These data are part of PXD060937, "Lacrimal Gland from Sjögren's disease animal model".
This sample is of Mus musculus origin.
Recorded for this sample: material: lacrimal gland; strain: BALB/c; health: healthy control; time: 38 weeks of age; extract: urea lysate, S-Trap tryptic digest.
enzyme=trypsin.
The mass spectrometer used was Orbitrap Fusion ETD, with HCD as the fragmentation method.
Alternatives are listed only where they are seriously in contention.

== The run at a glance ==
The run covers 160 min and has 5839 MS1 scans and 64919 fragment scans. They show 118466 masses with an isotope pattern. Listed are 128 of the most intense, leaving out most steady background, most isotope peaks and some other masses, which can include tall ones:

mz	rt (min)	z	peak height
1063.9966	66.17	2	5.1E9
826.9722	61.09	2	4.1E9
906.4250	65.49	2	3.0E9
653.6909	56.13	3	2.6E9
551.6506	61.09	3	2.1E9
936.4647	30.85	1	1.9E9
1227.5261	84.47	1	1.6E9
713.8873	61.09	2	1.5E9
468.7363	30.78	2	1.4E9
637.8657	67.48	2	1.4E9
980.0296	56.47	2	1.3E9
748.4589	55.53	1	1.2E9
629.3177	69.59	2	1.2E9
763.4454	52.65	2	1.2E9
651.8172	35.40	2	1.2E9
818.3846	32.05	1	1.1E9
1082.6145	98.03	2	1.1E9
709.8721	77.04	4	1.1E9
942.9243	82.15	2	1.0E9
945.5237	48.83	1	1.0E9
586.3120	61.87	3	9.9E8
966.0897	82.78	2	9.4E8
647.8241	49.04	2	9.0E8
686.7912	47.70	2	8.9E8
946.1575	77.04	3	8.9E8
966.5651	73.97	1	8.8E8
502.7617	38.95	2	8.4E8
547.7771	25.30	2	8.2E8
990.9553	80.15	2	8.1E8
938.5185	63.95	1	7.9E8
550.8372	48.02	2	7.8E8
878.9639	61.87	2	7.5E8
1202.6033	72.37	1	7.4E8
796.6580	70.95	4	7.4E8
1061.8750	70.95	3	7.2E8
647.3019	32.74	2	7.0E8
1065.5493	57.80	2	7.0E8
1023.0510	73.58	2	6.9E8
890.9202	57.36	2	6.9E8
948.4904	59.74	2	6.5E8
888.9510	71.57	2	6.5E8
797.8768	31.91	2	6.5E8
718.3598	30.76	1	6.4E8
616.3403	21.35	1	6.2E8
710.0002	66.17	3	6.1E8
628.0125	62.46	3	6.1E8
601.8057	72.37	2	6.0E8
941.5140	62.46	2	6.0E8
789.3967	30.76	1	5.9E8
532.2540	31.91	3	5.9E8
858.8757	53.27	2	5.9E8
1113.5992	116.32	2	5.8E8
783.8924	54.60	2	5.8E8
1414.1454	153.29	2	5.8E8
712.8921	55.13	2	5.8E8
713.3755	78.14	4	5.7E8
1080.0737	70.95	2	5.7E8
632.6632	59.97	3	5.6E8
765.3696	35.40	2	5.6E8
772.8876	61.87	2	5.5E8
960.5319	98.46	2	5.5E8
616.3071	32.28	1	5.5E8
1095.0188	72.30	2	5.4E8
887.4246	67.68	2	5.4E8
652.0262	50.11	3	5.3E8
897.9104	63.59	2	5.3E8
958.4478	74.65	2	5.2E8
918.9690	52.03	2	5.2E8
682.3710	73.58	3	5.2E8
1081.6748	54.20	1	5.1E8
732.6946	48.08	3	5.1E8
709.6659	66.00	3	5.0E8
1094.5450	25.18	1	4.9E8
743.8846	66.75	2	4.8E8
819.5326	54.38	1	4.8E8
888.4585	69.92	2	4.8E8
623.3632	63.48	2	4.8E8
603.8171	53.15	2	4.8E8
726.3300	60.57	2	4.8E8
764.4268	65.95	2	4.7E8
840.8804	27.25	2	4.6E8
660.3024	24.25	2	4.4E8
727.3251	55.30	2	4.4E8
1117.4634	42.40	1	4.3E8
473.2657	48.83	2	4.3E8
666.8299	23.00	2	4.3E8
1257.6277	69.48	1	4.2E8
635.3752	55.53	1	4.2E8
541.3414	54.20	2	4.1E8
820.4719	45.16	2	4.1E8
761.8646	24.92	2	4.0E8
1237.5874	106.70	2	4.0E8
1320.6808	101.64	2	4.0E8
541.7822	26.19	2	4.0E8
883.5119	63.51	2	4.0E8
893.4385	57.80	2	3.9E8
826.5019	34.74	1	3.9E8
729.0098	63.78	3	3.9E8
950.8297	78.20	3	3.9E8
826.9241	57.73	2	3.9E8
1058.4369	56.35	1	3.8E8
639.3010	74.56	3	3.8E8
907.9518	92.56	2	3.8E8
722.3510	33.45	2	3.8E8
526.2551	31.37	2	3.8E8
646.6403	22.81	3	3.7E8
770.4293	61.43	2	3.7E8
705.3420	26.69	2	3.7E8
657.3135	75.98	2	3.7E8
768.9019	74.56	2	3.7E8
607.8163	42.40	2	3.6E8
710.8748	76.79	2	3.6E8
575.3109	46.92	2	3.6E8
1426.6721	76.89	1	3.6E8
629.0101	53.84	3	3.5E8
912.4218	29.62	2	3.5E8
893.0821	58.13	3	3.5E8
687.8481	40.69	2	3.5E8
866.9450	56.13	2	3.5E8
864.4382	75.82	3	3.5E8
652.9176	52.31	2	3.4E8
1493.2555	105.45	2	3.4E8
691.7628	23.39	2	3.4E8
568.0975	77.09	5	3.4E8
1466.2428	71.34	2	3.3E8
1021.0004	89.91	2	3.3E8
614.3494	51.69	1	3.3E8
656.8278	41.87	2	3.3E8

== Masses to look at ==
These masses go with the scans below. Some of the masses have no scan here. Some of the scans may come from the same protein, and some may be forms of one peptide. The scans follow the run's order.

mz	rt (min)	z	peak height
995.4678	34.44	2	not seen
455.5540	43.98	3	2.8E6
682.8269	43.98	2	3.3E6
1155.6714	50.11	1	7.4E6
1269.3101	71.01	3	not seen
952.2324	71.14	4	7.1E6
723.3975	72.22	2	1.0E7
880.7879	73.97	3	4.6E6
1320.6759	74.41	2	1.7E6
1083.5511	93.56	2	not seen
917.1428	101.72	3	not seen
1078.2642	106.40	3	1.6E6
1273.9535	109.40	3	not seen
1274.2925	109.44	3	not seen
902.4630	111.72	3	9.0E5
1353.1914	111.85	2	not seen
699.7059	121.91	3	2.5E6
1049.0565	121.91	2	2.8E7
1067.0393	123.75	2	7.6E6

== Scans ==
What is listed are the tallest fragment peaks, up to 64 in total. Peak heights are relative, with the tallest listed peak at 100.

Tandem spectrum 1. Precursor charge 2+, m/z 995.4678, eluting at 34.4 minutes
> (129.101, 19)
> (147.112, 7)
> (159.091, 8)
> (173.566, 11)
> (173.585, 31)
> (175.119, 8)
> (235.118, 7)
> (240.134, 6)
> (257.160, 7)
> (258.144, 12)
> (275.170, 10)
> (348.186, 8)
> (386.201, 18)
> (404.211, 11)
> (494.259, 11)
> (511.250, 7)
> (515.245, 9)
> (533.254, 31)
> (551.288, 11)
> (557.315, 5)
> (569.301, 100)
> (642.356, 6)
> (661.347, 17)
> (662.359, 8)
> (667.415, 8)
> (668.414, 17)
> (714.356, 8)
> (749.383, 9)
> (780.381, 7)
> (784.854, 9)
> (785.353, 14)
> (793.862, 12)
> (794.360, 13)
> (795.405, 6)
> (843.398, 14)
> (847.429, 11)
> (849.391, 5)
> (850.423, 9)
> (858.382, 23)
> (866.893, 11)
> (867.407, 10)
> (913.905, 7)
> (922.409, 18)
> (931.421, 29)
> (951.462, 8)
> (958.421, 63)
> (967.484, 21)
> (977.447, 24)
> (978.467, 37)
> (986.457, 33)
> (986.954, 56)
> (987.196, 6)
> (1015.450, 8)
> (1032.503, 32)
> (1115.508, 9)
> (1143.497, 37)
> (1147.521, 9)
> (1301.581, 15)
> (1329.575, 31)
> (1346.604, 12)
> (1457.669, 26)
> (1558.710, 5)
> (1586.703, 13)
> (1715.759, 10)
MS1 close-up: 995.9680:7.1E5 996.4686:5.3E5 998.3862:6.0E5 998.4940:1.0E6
Peptide call: LWREEEDGQWKEEQK
How sure: high
Alternative assignments: -
Peaks accounted for: 129.101 (y1-H2O), 147.112 (y1), 159.091 (W immonium), 257.160 (y2-H2O), 258.144 (y2-NH3), 275.170 (y2), 386.201 (y3-H2O), 404.211 (y3), 515.245 (y4-H2O), 533.254 (y4), 661.347 (y5), 714.356 (b5), 784.854 (b12-H2O(2+)), 785.353 (b12-NH3(2+)), 793.862 (b12(2+)), 794.360 (b12(2+)+i), 843.398 (b6), 847.429 (y6), 858.382 (b13(2+)), 913.905 (b14-NH3(2+)), 922.409 (b14(2+)), 958.421 (b7), 986.457 (p-H2O(2+)), 986.954 (p-NH3(2+)), 1015.450 (b8), 1032.503 (y8), 1115.508 (a9), 1143.497 (b9), 1147.521 (y9), 1301.581 (a10), 1329.575 (b10), 1457.669 (b11), 1558.710 (a12), 1586.703 (b12), 1715.759 (b13)

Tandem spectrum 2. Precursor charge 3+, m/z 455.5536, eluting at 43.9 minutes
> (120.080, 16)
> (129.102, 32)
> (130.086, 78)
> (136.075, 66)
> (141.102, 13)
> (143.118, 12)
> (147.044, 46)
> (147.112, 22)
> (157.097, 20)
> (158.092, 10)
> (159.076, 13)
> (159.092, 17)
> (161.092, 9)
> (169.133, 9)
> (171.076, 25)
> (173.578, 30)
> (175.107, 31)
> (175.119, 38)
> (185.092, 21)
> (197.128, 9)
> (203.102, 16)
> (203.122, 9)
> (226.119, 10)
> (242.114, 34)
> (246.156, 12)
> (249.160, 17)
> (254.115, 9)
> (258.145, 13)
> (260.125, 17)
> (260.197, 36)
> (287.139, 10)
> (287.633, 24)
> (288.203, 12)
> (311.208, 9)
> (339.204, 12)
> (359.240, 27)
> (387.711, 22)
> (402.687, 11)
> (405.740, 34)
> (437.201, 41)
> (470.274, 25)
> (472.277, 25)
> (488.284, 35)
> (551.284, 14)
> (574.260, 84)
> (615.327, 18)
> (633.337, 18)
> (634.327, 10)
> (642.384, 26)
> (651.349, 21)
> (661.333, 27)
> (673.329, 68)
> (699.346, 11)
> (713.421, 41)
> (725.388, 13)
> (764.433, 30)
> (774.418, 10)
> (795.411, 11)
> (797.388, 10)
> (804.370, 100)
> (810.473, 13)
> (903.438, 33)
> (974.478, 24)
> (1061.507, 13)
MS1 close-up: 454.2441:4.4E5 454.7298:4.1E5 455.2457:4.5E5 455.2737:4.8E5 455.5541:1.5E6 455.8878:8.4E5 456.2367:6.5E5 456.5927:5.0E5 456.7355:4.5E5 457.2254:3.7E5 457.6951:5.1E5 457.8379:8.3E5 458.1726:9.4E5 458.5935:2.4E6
Peptide call: TTTSAVMVHC[Methylthio]LR
How sure: high
Alternative assignments: -
Peaks accounted for: 158.092 (y1-NH3), 175.107 (a2), 175.119 (y1), 185.092 (b2-H2O), 203.102 (b2), 242.114 (internal TSA-H2O), 258.145 (internal SAV), 260.125 (internal TSA), 287.633 (y4(2+)), 288.203 (y2), 402.687 (y6(2+)), 437.201 (y3), 574.260 (y4), 673.329 (y5), 804.370 (y6), 903.438 (y7), 974.478 (y8), 1061.507 (y9)

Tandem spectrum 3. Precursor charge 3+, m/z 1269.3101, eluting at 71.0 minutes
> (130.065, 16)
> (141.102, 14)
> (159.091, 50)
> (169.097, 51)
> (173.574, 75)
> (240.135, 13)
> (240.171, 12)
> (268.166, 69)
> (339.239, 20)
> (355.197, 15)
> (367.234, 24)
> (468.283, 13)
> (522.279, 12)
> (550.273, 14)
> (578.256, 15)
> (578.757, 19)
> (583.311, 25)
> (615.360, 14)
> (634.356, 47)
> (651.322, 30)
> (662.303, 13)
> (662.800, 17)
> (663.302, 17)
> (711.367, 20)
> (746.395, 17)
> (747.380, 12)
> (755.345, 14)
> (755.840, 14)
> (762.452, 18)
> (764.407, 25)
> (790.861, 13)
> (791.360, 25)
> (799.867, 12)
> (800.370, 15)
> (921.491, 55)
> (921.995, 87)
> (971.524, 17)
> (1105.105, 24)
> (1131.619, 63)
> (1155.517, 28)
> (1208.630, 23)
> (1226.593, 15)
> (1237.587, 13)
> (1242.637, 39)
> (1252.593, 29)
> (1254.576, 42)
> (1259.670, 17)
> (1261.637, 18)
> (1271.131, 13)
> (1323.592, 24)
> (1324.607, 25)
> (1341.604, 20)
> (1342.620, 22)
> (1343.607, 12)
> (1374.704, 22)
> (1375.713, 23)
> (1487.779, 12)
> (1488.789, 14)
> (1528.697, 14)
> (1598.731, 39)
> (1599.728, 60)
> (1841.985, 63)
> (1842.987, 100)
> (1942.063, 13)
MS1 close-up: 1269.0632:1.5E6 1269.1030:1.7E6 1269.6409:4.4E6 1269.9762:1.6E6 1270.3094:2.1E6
Peptide call: INNAHTIGC[Methylthio]NAVSWAPAVVPGSLIDQPSGQKPNYIK
How sure: fairly high
Alternative assignments: -
Peaks accounted for: 141.102 (internal AP-CO), 159.091 (W immonium), 169.097 (internal AP), 240.135 (internal APA), 268.166 (internal PAV), 355.197 (internal PGSL), 367.234 (internal PAVV), 468.283 (internal PGSLI), 522.279 (a5), 550.273 (b5), 578.256 (b11(2+)), 578.757 (b11(2+)+i), 583.311 (internal PGSLID), 634.356 (y5), 651.322 (b6), 662.303 (b13-H2O(2+)), 662.800 (b13-NH3(2+)), 663.302 (b13-NH3(2+)+i), 746.395 (b7-H2O), 747.380 (b7-NH3), 755.345 (b14-H2O(2+)), 755.840 (b14-NH3(2+)), 762.452 (y6), 764.407 (b7), 790.861 (b15-H2O(2+)), 791.360 (b15-NH3(2+)), 799.867 (b15(2+)), 800.370 (b15(2+)+i), 921.491 (y17(2+)), 921.995 (y17(2+)+i), 1131.619 (y10), 1155.517 (b11), 1242.637 (y11-NH3), 1254.576 (b12), 1259.670 (y11), 1323.592 (b13-H2O), 1324.607 (b13-H2O+i), 1341.604 (b13), 1374.704 (y12), 1375.713 (y12+i), 1487.779 (y13), 1488.789 (y13+i), 1598.731 (b15), 1599.728 (b15+i), 1841.985 (y17), 1842.987 (y17+i)

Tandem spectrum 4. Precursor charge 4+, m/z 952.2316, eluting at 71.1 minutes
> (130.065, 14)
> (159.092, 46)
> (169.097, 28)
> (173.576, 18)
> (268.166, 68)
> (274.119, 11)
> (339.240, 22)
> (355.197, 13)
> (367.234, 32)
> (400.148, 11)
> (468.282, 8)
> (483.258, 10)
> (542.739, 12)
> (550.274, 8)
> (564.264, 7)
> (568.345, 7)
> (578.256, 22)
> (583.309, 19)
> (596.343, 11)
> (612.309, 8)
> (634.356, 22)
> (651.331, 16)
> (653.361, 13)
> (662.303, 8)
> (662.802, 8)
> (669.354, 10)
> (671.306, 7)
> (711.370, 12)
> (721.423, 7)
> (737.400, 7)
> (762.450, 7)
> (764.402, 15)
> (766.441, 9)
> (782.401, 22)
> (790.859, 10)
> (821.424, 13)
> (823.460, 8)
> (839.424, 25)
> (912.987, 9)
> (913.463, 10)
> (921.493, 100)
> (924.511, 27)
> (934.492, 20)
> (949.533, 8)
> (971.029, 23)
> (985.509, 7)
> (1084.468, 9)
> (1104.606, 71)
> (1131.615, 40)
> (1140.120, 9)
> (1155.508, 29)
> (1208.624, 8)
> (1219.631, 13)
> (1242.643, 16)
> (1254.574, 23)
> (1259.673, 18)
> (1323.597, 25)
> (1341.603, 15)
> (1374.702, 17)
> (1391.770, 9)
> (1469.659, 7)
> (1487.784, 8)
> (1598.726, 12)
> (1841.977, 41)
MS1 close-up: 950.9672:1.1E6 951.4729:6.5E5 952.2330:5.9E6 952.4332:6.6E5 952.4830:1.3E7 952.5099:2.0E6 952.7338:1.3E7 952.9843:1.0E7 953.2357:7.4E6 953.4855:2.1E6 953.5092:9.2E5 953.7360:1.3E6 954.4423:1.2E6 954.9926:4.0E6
Same neutral mass as scan 3, at another charge and at about the same time. Shared peaks include scan 3's y5, y6, y10, y11, y12, y13, y17 and y17(2+).
Peptide call: INNAHTIGC[Methylthio]NAVSWAPAVVPGSLIDQPSGQKPNYIK
How sure: high
Alternative assignments: -
Peaks accounted for: 159.092 (W immonium), 169.097 (internal AP), 268.166 (internal PAV), 274.119 (internal SW), 355.197 (internal PGSL), 367.234 (internal PAVV), 468.282 (internal PGSLI), 542.739 (b10(2+)), 550.274 (b5), 578.256 (b11(2+)), 583.309 (internal PGSLID), 634.356 (y5), 662.303 (b13-H2O(2+)), 662.802 (b13-H2O(2+)+i), 671.306 (b13(2+)), 762.450 (y6), 764.402 (b7), 790.859 (b15-H2O(2+)), 821.424 (b8), 912.987 (y17-NH3(2+)), 921.493 (y17(2+)), 971.029 (y18(2+)), 1084.468 (b10), 1104.606 (y21(2+)), 1131.615 (y10), 1140.120 (y22(2+)), 1155.508 (b11), 1242.643 (y11-NH3), 1254.574 (b12), 1259.673 (y11), 1323.597 (b13-H2O), 1341.603 (b13), 1374.702 (y12), 1487.784 (y13), 1598.726 (b15), 1841.977 (y17)

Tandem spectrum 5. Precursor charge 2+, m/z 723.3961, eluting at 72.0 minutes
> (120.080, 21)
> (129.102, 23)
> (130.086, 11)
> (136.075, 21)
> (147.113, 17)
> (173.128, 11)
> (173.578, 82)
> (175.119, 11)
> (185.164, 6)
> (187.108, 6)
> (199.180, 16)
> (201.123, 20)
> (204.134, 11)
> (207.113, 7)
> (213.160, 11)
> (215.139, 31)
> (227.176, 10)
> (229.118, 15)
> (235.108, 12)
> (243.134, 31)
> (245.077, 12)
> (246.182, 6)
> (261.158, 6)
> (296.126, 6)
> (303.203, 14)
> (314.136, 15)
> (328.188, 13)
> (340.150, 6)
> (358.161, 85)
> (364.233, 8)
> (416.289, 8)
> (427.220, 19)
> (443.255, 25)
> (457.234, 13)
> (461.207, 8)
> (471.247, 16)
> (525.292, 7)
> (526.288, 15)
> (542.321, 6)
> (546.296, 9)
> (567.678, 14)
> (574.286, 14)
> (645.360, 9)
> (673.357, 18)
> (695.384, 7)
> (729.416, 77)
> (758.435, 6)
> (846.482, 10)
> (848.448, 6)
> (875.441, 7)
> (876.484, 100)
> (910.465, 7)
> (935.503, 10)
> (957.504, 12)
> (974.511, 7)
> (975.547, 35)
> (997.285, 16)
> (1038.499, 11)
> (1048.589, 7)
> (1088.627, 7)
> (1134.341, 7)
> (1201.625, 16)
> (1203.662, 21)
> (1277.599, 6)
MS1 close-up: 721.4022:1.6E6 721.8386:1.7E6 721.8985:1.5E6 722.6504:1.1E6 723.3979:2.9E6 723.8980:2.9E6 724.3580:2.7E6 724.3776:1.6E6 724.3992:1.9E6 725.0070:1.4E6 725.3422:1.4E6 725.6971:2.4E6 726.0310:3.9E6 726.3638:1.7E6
Peptide call: LEDLVFPSEIVGK
How sure: high
Alternative assignments: -
Peaks accounted for: 120.080 (F immonium), 129.102 (y1-H2O), 130.086 (y1-NH3), 147.113 (y1), 185.164 (internal LV-CO), 187.108 (y2-NH3), 201.123 (internal DL-CO), 204.134 (y2), 213.160 (internal LV), 215.139 (a2), 229.118 (internal DL), 243.134 (b2), 245.077 (internal ED), 296.126 (internal PSE-H2O), 303.203 (y3), 314.136 (internal PSE), 328.188 (internal DLV), 340.150 (b3-H2O), 358.161 (b3), 416.289 (y4), 427.220 (internal PSEI), 471.247 (b4), 526.288 (internal PSEIV), 729.416 (y7), 876.484 (y8), 975.547 (y9), 1088.627 (y10), 1203.662 (y11)

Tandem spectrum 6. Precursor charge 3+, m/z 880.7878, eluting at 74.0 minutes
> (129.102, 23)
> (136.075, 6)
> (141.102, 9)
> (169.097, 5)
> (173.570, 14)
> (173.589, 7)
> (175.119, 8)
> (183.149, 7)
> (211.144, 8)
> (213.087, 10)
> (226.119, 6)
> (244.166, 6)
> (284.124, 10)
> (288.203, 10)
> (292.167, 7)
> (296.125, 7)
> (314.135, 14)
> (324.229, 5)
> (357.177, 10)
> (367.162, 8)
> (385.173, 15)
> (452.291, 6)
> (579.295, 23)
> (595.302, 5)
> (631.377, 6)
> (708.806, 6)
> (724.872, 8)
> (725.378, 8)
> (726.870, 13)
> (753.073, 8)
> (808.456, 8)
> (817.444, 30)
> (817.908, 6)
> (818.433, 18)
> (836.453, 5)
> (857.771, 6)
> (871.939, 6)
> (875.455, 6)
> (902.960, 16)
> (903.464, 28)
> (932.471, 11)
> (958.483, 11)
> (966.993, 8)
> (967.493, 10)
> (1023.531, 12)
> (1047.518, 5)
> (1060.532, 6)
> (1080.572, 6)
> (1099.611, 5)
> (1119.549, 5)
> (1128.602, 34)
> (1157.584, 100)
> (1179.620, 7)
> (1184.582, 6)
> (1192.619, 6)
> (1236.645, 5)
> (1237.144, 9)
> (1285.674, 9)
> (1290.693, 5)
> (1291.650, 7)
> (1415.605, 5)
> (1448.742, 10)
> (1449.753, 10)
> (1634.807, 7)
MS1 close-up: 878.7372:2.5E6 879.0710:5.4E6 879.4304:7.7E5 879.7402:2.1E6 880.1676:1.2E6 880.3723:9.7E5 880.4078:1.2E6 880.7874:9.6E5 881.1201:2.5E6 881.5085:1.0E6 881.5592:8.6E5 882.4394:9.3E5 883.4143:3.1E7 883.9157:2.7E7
Peptide call: APDTPLLQGIADYKPQDGETIELR
How sure: high
Alternative assignments: -
Peaks accounted for: 136.075 (Y immonium), 141.102 (a2), 169.097 (b2), 175.119 (y1), 183.149 (internal PL-CO), 211.144 (internal PL), 213.087 (internal PD), 226.119 (internal PQ), 284.124 (b3), 288.203 (y2), 292.167 (internal YK), 296.125 (internal PDT-H2O), 314.135 (internal PDT), 324.229 (internal PLL), 357.177 (a4), 367.162 (b4-H2O), 385.173 (b4), 452.291 (internal PLLQ), 579.295 (y10(2+)), 631.377 (y5), 724.872 (y12(2+)), 725.378 (y12(2+)+i), 808.456 (a8), 817.444 (y7), 817.908 (y14(2+)), 818.433 (b8-H2O), 836.453 (b8), 875.455 (b9-H2O), 902.960 (y16(2+)), 903.464 (b17-H2O(2+)), 932.471 (y8), 958.483 (y17-NH3(2+)), 966.993 (y17(2+)), 967.493 (y17(2+)+i), 1023.531 (y18(2+)), 1047.518 (b20-NH3(2+)), 1060.532 (y9), 1128.602 (y20(2+)), 1157.584 (y10), 1192.619 (b12), 1236.645 (y22(2+)), 1237.144 (y22(2+)+i), 1285.674 (y11), 1448.742 (y12), 1449.753 (y12+i), 1634.807 (y14)

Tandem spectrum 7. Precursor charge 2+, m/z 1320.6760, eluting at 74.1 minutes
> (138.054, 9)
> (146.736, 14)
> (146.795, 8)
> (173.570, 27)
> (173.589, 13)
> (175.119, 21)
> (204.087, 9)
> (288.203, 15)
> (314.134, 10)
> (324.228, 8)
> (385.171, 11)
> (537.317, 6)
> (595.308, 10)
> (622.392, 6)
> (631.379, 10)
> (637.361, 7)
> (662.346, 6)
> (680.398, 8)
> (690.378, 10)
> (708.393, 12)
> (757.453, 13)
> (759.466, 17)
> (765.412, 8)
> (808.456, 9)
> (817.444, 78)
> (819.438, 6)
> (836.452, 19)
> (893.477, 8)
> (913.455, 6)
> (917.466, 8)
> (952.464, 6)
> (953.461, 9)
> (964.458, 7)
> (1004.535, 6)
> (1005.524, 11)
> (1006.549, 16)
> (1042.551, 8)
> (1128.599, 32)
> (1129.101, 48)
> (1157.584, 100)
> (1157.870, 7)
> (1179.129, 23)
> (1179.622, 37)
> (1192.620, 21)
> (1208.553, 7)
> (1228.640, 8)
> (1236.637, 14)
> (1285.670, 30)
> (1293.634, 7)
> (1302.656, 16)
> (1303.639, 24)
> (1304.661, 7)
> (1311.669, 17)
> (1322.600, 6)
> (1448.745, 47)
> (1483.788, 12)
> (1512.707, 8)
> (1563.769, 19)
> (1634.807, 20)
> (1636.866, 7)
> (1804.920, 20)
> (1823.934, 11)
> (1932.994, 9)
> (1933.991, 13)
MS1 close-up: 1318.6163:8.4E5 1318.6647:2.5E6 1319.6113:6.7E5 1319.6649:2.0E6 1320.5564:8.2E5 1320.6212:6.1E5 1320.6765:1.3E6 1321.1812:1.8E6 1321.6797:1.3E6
The same neutral mass as scan 6, in a different charge state and at about the same time. Recurring here: scan 6's y5, y7, y10, y11, y12, y14, y20(2+) and y22(2+).
Peptide call: APDTPLLQGIADYKPQDGETIELR
How sure: high
Alternative assignments: -
Peaks accounted for: 175.119 (y1), 288.203 (y2), 314.134 (internal PDT), 324.228 (internal PLL), 385.171 (b4), 595.308 (b6), 622.392 (internal PLLQGI), 631.379 (y5), 637.361 (internal PDTPLL), 680.398 (a7), 690.378 (b7-H2O), 708.393 (b7), 808.456 (a8), 817.444 (y7), 819.438 (b8-NH3), 836.452 (b8), 893.477 (b9), 1006.549 (b10), 1128.599 (y20(2+)), 1129.101 (y20(2+)+i), 1157.584 (y10), 1179.129 (y21(2+)), 1179.622 (y21(2+)+i), 1192.620 (b12), 1236.637 (y22(2+)), 1285.670 (y11), 1311.669 (p-H2O(2+)), 1448.745 (y12), 1483.788 (b14), 1563.769 (y13), 1634.807 (y14), 1804.920 (y16), 1823.934 (b17), 1932.994 (y17), 1933.991 (y17+i)

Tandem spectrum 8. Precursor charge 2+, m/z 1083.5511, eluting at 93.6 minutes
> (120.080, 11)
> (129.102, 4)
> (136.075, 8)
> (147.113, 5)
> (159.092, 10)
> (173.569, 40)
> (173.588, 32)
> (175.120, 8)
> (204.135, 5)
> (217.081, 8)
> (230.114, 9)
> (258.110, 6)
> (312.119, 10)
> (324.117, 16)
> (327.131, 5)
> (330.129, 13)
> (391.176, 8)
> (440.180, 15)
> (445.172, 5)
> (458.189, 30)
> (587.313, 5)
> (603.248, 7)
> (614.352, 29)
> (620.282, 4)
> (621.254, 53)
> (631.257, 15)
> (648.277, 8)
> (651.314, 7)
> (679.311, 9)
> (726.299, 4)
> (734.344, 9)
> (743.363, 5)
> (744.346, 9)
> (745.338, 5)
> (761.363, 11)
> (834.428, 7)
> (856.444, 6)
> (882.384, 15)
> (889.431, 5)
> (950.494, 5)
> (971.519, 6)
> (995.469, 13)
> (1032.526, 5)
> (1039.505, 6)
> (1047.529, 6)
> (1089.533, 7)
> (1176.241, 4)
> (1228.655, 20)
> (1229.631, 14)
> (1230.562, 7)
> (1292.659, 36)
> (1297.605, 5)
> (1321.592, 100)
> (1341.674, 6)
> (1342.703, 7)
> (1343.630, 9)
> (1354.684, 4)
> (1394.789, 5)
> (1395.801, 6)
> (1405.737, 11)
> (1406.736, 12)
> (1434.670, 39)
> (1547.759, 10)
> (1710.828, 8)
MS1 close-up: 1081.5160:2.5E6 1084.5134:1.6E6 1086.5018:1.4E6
Peptide call: QEFGWIIPTLM[Oxidation]GYPLAEGK
How sure: fairly high
Alternative assignments: -
Peaks accounted for: 120.080 (F immonium), 129.102 (y1-H2O), 136.075 (Y immonium), 147.113 (y1), 159.092 (W immonium), 204.135 (y2), 230.114 (a2), 258.110 (b2), 391.176 (internal FGW), 445.172 (b4-NH3), 614.352 (y6), 620.282 (a5), 631.257 (b5-NH3), 648.277 (b5), 679.311 (internal PTLM[Oxidation]GY), 743.363 (b6-H2O), 744.346 (b6-NH3), 761.363 (b6), 834.428 (y8), 856.444 (b7-H2O), 1228.655 (y12-CH4SO), 1292.659 (y12), 1405.737 (y13), 1406.736 (y13+i)

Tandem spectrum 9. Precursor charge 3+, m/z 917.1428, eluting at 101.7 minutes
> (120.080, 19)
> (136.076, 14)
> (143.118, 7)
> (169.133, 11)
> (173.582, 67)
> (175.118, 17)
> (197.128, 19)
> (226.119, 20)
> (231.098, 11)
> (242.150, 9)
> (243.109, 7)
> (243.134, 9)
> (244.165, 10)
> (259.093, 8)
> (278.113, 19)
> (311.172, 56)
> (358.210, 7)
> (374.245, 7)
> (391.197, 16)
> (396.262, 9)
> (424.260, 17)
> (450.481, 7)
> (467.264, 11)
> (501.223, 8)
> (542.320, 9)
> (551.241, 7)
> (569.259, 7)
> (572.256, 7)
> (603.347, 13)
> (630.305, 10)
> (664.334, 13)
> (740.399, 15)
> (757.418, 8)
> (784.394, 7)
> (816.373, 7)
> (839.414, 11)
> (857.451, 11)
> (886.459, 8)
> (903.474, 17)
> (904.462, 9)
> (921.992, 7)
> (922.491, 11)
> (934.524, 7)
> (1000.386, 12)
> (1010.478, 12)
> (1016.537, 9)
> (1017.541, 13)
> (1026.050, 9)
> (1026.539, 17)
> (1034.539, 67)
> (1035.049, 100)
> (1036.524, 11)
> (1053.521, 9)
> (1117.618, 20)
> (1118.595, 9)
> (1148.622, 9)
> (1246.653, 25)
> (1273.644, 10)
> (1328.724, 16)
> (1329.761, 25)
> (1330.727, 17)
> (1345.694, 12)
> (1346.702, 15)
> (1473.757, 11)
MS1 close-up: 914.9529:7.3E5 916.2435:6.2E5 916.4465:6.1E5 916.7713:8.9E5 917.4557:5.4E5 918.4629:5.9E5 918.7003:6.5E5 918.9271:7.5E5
Peptide call: EEPVNIPQLQQQVETLYHSLLDR
How sure: high
Alternative assignments: -
Peaks accounted for: 136.076 (Y immonium), 175.118 (y1), 231.098 (a2), 259.093 (b2), 311.172 (internal PVN), 467.264 (internal PQLQ), 551.241 (b5-H2O), 569.259 (b5), 603.347 (y5), 664.334 (b6-H2O), 740.399 (y6), 886.459 (y7-NH3), 903.474 (y7), 921.992 (y15(2+)), 922.491 (y15(2+)+i), 1016.537 (y8), 1026.050 (y17-NH3(2+)), 1034.539 (y17(2+)), 1035.049 (y17(2+)+i), 1117.618 (y9), 1246.653 (y10), 1345.694 (y11), 1346.702 (y11+i), 1473.757 (y12)

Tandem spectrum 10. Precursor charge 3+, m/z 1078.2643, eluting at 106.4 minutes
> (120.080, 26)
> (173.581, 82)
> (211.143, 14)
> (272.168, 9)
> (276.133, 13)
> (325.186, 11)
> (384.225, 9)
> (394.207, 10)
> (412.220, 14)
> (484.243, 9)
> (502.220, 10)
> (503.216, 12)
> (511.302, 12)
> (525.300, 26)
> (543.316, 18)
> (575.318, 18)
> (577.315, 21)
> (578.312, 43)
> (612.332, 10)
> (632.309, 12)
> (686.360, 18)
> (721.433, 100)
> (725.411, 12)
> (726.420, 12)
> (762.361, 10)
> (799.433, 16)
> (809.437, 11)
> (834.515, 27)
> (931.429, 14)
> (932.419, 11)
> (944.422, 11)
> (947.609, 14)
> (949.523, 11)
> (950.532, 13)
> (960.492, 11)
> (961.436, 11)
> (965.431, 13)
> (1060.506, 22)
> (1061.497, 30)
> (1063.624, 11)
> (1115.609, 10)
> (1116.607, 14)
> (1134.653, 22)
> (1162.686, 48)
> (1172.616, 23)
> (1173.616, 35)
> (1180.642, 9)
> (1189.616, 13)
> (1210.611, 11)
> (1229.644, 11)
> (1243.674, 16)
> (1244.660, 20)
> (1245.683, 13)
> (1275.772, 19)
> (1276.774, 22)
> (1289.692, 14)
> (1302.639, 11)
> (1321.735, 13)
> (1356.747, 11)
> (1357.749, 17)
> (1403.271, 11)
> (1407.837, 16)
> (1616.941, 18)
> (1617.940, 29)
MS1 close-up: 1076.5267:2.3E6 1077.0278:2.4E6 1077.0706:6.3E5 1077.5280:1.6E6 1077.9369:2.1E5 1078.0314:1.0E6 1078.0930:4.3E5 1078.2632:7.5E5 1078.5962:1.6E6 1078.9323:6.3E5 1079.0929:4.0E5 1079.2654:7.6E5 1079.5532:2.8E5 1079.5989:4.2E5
Peptide call: AGTSLLLSLQDGAFQNPLMISQLLPILNHK
How sure: fairly high
Alternative assignments: -
Peaks accounted for: 120.080 (F immonium), 276.133 (internal GAF), 325.186 (internal NPL), 412.220 (b5-H2O), 511.302 (y4), 525.300 (b6-H2O), 543.316 (b6), 721.433 (y6), 725.411 (b8-H2O), 834.515 (y7), 947.609 (y8), 1116.607 (y20-NH3(2+)), 1162.686 (y10), 1180.642 (y21-NH3(2+)), 1210.611 (b13-NH3), 1245.683 (y22(2+)), 1275.772 (y11), 1276.774 (y11+i), 1616.941 (y14), 1617.940 (y14+i)

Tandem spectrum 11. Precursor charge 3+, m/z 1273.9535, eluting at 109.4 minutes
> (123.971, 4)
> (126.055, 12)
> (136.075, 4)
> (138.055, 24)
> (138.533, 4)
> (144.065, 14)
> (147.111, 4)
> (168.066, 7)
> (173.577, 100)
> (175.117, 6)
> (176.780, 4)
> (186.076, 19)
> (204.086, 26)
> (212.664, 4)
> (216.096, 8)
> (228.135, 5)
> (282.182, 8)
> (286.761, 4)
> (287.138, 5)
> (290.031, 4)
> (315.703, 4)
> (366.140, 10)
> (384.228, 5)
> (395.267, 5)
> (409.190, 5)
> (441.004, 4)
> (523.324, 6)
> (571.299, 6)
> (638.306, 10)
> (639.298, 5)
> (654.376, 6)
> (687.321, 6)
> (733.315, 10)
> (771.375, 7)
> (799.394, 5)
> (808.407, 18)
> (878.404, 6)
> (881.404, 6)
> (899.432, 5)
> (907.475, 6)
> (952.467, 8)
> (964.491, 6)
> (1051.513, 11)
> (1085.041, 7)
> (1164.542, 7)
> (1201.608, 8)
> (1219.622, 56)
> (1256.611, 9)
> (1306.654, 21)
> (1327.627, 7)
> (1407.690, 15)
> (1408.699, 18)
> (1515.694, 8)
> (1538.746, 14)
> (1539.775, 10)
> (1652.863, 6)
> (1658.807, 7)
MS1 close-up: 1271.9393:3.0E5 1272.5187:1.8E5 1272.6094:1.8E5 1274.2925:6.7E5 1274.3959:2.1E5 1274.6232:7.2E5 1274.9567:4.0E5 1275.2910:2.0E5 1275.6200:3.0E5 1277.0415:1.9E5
Peptide call: SQAPEGYFGNIYSTPLALQMLMTSPASGVGLGTAC[Methylthio]IK
How sure: fairly high
Alternative assignments: -
Peaks accounted for: 136.075 (Y immonium), 147.111 (y1), 216.096 (b2), 228.135 (internal GLG), 282.182 (internal PLA), 287.138 (b3), 395.267 (internal PLAL), 409.190 (y3), 523.324 (internal PLALQ), 638.306 (y6), 733.315 (b7), 808.407 (y8), 907.475 (y9), 964.491 (y10), 1051.513 (y11), 1164.542 (b11), 1201.608 (y13-H2O), 1219.622 (y13), 1306.654 (y14), 1407.690 (y15), 1408.699 (y15+i), 1515.694 (b14), 1538.746 (y16)

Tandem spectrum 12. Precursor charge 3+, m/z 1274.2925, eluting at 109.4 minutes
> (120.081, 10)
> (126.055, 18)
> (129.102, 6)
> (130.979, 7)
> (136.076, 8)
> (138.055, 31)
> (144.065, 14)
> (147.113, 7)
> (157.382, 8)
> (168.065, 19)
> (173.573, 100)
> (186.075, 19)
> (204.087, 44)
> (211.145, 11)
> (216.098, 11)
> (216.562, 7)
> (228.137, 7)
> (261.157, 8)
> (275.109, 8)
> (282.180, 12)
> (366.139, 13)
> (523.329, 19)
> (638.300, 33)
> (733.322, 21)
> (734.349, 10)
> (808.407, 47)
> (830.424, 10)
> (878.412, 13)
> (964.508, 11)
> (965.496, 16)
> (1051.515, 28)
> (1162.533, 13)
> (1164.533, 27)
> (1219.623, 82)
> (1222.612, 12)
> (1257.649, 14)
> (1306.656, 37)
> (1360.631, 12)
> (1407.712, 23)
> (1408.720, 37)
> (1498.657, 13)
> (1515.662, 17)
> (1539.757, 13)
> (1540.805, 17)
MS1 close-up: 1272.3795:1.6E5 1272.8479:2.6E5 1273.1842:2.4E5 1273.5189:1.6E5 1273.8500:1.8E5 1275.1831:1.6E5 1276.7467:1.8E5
Peptide call: SQAPEGYFGNIYSTPLALQMLMTSPASGVGLGTAC[Methylthio]IK picked at isotope +1
How sure: fairly high
Alternative assignments: -
Peaks accounted for: 120.081 (F immonium), 129.102 (y1-H2O), 136.076 (Y immonium), 147.113 (y1), 211.145 (internal PL), 216.098 (b2), 282.180 (internal PLA), 638.300 (y6), 733.322 (b7), 734.349 (y7-NH3), 808.407 (y8), 964.508 (y10), 1051.515 (y11), 1164.533 (b11), 1219.623 (y13), 1306.656 (y14), 1407.712 (y15), 1408.720 (y15+i), 1498.657 (b14-NH3), 1515.662 (b14)

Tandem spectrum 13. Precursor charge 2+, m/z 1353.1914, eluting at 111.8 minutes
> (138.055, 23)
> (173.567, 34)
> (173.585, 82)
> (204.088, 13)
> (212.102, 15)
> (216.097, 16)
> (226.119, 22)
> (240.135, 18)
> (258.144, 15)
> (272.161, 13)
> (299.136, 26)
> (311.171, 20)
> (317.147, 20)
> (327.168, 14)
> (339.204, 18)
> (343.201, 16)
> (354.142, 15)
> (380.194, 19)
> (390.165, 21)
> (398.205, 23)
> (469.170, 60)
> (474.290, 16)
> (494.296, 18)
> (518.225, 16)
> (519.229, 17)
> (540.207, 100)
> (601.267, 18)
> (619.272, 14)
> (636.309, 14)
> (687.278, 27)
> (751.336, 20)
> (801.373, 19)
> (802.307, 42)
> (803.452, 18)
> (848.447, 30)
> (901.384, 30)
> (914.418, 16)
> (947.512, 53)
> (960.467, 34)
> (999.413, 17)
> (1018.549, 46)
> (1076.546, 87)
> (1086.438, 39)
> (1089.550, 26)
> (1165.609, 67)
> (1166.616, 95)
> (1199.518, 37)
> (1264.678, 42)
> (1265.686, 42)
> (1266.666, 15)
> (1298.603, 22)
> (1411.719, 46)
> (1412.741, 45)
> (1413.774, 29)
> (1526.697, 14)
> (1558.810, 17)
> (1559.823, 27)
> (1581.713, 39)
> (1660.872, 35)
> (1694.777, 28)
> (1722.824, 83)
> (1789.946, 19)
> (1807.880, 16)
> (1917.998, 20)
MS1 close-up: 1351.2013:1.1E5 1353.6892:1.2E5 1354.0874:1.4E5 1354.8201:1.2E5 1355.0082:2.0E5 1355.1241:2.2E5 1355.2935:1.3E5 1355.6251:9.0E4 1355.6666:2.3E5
Peptide call: VASALSPYEQTFFVFAGSSLEDVLK
How sure: fairly high
Alternative assignments: -
Peaks accounted for: 240.135 (b3-H2O), 258.144 (b3), 311.171 (b4-H2O), 474.290 (y4), 803.452 (y7), 947.512 (y9), 1018.549 (y10), 1165.609 (y11), 1166.616 (y11+i), 1264.678 (y12), 1265.686 (y12+i), 1558.810 (y14), 1559.823 (y14+i)

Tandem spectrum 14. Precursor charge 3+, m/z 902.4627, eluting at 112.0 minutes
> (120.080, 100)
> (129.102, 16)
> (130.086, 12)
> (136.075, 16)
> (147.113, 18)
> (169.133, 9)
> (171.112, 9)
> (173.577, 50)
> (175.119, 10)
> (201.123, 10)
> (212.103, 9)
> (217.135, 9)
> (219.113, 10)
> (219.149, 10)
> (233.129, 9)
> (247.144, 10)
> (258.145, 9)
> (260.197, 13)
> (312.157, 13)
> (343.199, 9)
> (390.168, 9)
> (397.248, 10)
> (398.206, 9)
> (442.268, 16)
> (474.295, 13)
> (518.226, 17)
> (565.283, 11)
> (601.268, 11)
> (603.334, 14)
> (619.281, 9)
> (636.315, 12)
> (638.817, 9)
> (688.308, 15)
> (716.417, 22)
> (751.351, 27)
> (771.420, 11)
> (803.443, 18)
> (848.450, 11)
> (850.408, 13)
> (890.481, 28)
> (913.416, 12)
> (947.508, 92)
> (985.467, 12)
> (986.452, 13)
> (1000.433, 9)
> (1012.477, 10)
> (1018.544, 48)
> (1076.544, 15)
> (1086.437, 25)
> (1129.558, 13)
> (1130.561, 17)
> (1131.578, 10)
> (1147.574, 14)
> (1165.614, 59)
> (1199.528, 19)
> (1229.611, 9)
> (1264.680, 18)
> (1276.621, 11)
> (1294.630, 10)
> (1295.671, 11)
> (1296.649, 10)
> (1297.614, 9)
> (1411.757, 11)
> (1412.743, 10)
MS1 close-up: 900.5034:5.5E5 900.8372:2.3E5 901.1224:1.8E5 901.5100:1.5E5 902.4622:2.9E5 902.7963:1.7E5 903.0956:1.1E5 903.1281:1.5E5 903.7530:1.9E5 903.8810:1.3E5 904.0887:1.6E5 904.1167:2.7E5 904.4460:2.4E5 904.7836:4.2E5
Same neutral mass as scan 13, in a different charge state and at about the same time. The peaks in common include scan 13's b3, y4, y7, y9, y10, y11 and y12.
Peptide call: VASALSPYEQTFFVFAGSSLEDVLK
How sure: high
Alternative assignments: -
Peaks accounted for: 120.080 (F immonium), 129.102 (y1-H2O), 130.086 (y1-NH3), 136.075 (Y immonium), 147.113 (y1), 171.112 (b2), 201.123 (internal LS), 219.113 (internal FA), 219.149 (internal FV-CO), 247.144 (internal FV), 258.145 (b3), 260.197 (y2), 343.199 (internal ASAL), 390.168 (internal PYE), 442.268 (b5), 474.295 (y4), 518.226 (internal PYEQ), 603.334 (y5), 716.417 (y6), 803.443 (y7), 890.481 (y8), 947.508 (y9), 1018.544 (y10), 1129.558 (b11-H2O), 1130.561 (b11-H2O+i), 1147.574 (b11), 1165.614 (y11), 1264.680 (y12), 1276.621 (b12-H2O), 1294.630 (b12), 1411.757 (y13)

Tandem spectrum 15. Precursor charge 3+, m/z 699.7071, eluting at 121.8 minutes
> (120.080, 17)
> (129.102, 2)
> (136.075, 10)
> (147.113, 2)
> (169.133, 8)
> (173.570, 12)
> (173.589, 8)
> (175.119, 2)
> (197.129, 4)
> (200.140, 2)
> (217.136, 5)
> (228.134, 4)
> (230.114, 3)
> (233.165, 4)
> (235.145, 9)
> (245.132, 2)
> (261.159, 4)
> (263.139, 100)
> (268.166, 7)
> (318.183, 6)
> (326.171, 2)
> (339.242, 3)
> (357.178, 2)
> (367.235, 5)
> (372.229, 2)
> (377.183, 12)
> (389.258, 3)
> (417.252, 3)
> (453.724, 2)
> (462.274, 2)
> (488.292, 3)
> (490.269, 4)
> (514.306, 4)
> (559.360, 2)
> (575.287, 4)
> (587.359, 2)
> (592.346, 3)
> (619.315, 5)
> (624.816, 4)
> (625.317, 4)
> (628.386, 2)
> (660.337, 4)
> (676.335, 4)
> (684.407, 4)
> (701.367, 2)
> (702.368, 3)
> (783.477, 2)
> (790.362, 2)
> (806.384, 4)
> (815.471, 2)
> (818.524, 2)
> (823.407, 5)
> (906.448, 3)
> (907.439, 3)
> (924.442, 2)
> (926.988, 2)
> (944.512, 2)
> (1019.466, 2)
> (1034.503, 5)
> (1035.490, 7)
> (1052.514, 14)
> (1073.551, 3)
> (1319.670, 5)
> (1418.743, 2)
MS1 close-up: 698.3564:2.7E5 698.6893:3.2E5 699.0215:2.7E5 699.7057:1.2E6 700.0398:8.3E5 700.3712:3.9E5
Peptide call: YVNLEGFTQPVAVFLGVPF
How sure: high
Alternative assignments: -
Peaks accounted for: 120.080 (F immonium), 136.075 (Y immonium), 169.133 (internal PV-CO), 197.129 (internal PV), 200.140 (internal NL-CO), 228.134 (internal NL), 230.114 (internal TQ), 233.165 (internal FL-CO), 235.145 (a2), 245.132 (b2-H2O), 261.159 (internal FL), 263.139 (b2), 268.166 (internal PVA), 318.183 (internal AVF), 357.178 (internal NLE), 367.235 (internal PVAV), 377.183 (b3), 417.252 (internal VAVF), 462.274 (a4), 490.269 (b4), 514.306 (internal PVAVF), 619.315 (b5), 676.335 (b6), 806.384 (b7-NH3), 823.407 (b7), 906.448 (b8-H2O), 907.439 (b8-NH3), 924.442 (b8), 1034.503 (b9-H2O), 1035.490 (b9-NH3), 1052.514 (b9), 1319.670 (b12), 1418.743 (b13)

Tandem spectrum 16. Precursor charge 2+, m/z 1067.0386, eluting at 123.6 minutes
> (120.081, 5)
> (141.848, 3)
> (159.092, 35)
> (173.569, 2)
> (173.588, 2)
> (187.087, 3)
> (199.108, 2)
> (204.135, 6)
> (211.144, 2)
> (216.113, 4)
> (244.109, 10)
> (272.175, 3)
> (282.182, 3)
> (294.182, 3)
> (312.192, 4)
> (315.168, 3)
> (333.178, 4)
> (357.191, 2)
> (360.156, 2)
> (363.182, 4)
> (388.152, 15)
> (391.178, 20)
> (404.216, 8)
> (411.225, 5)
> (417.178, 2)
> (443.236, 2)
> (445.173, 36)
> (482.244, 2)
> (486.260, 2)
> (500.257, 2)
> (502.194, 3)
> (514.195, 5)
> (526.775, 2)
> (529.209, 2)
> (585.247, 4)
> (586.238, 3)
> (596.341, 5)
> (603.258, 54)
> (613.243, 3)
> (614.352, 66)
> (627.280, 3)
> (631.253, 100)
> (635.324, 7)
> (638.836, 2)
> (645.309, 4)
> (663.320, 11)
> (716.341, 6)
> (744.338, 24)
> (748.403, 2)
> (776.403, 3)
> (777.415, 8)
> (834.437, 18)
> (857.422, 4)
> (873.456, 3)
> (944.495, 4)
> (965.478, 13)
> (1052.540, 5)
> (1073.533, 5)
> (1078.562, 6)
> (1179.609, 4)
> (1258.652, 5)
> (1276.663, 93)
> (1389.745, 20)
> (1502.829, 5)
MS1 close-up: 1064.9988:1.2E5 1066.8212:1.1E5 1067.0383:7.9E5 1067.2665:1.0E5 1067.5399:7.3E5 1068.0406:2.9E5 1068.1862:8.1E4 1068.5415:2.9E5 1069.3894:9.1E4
Relative to scan 8, the neutral mass is about 33.02 Da lighter. Shared peaks include that scan's y2, y6 and y8.
Peptide call: [Gln->pyro-Glu]-QEFGWIIPTLMGYPLAEGK
How sure: high
Alternative assignments: -
Peaks accounted for: 120.081 (F immonium), 159.092 (W immonium), 199.108 (internal PT), 204.135 (y2), 211.144 (internal IP), 216.113 (internal GW-CO), 244.109 (internal GW), 282.182 (internal PLA), 294.182 (internal IPT-H2O), 312.192 (internal IPT), 315.168 (y3-H2O), 333.178 (y3), 357.191 (internal GWI), 360.156 (a3), 388.152 (b3), 391.178 (internal FGW), 404.216 (y4), 411.225 (internal PLAE), 417.178 (a4), 443.236 (internal PTLM), 445.173 (b4), 500.257 (internal PTLMG), 596.341 (y6-H2O), 603.258 (a5), 613.243 (b5-H2O), 614.352 (y6), 631.253 (b5), 638.836 (y12(2+)), 663.320 (internal PTLMGY), 716.341 (a6), 744.338 (b6), 777.415 (y7), 834.437 (y8), 857.422 (b7), 965.478 (y9), 1078.562 (y10), 1179.609 (y11), 1258.652 (y12-H2O), 1276.663 (y12), 1389.745 (y13), 1502.829 (y14)

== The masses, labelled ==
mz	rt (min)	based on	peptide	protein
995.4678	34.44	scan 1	LWREEEDGQWKEEQK	Sec13
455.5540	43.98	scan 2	TTTSAVMVHC[Methylthio]LR	Ces1d
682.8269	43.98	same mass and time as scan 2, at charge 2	TTTSAVMVHC[Methylthio]LR	Ces1d
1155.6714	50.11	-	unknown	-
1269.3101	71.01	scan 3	INNAHTIGC[Methylthio]NAVSWAPAVVPGSLIDQPSGQKPNYIK	Sec13
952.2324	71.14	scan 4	INNAHTIGC[Methylthio]NAVSWAPAVVPGSLIDQPSGQKPNYIK	Sec13
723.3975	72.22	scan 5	LEDLVFPSEIVGK	Rps7
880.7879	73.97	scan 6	APDTPLLQGIADYKPQDGETIELR	Tcn2
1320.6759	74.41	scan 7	APDTPLLQGIADYKPQDGETIELR	Tcn2
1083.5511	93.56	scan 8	QEFGWIIPTLM[Oxidation]GYPLAEGK	Ces1d
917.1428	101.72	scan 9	EEPVNIPQLQQQVETLYHSLLDR	Spta1
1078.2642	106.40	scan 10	AGTSLLLSLQDGAFQNPLMISQLLPILNHK	Tcn2
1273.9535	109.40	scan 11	SQAPEGYFGNIYSTPLALQMLMTSPASGVGLGTAC[Methylthio]IK	Tcn2
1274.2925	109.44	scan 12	SQAPEGYFGNIYSTPLALQMLMTSPASGVGLGTAC[Methylthio]IK picked at isotope +1	Tcn2
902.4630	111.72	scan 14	VASALSPYEQTFFVFAGSSLEDVLK	Tcn2
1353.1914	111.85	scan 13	VASALSPYEQTFFVFAGSSLEDVLK	Tcn2
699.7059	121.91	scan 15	YVNLEGFTQPVAVFLGVPF	Ces1d
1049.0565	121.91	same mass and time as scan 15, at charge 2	YVNLEGFTQPVAVFLGVPF	Ces1d
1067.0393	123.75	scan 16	[Gln->pyro-Glu]-QEFGWIIPTLMGYPLAEGK	Ces1d

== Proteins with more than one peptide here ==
- Scans 1, 3 and 4: 2 peptides of Protein SEC13 homolog (Sec13, Q9D1M0). These scans cover residues 145-180 and 193-207 of its 322 residues.
- Scans 2, 8, 15 and 16: 3 peptides of Carboxylesterase 1D (Ces1d, Q8VCT4). These scans cover residues 37-55, 275-286 and 352-370 of its 565 residues.
- Scans 6, 7, 10, 11, 12, 13 and 14: 4 peptides of Transcobalamin-2 (Tcn2, O88968). These scans cover residues 236-302, 339-363 and 403-426 of its 430 residues.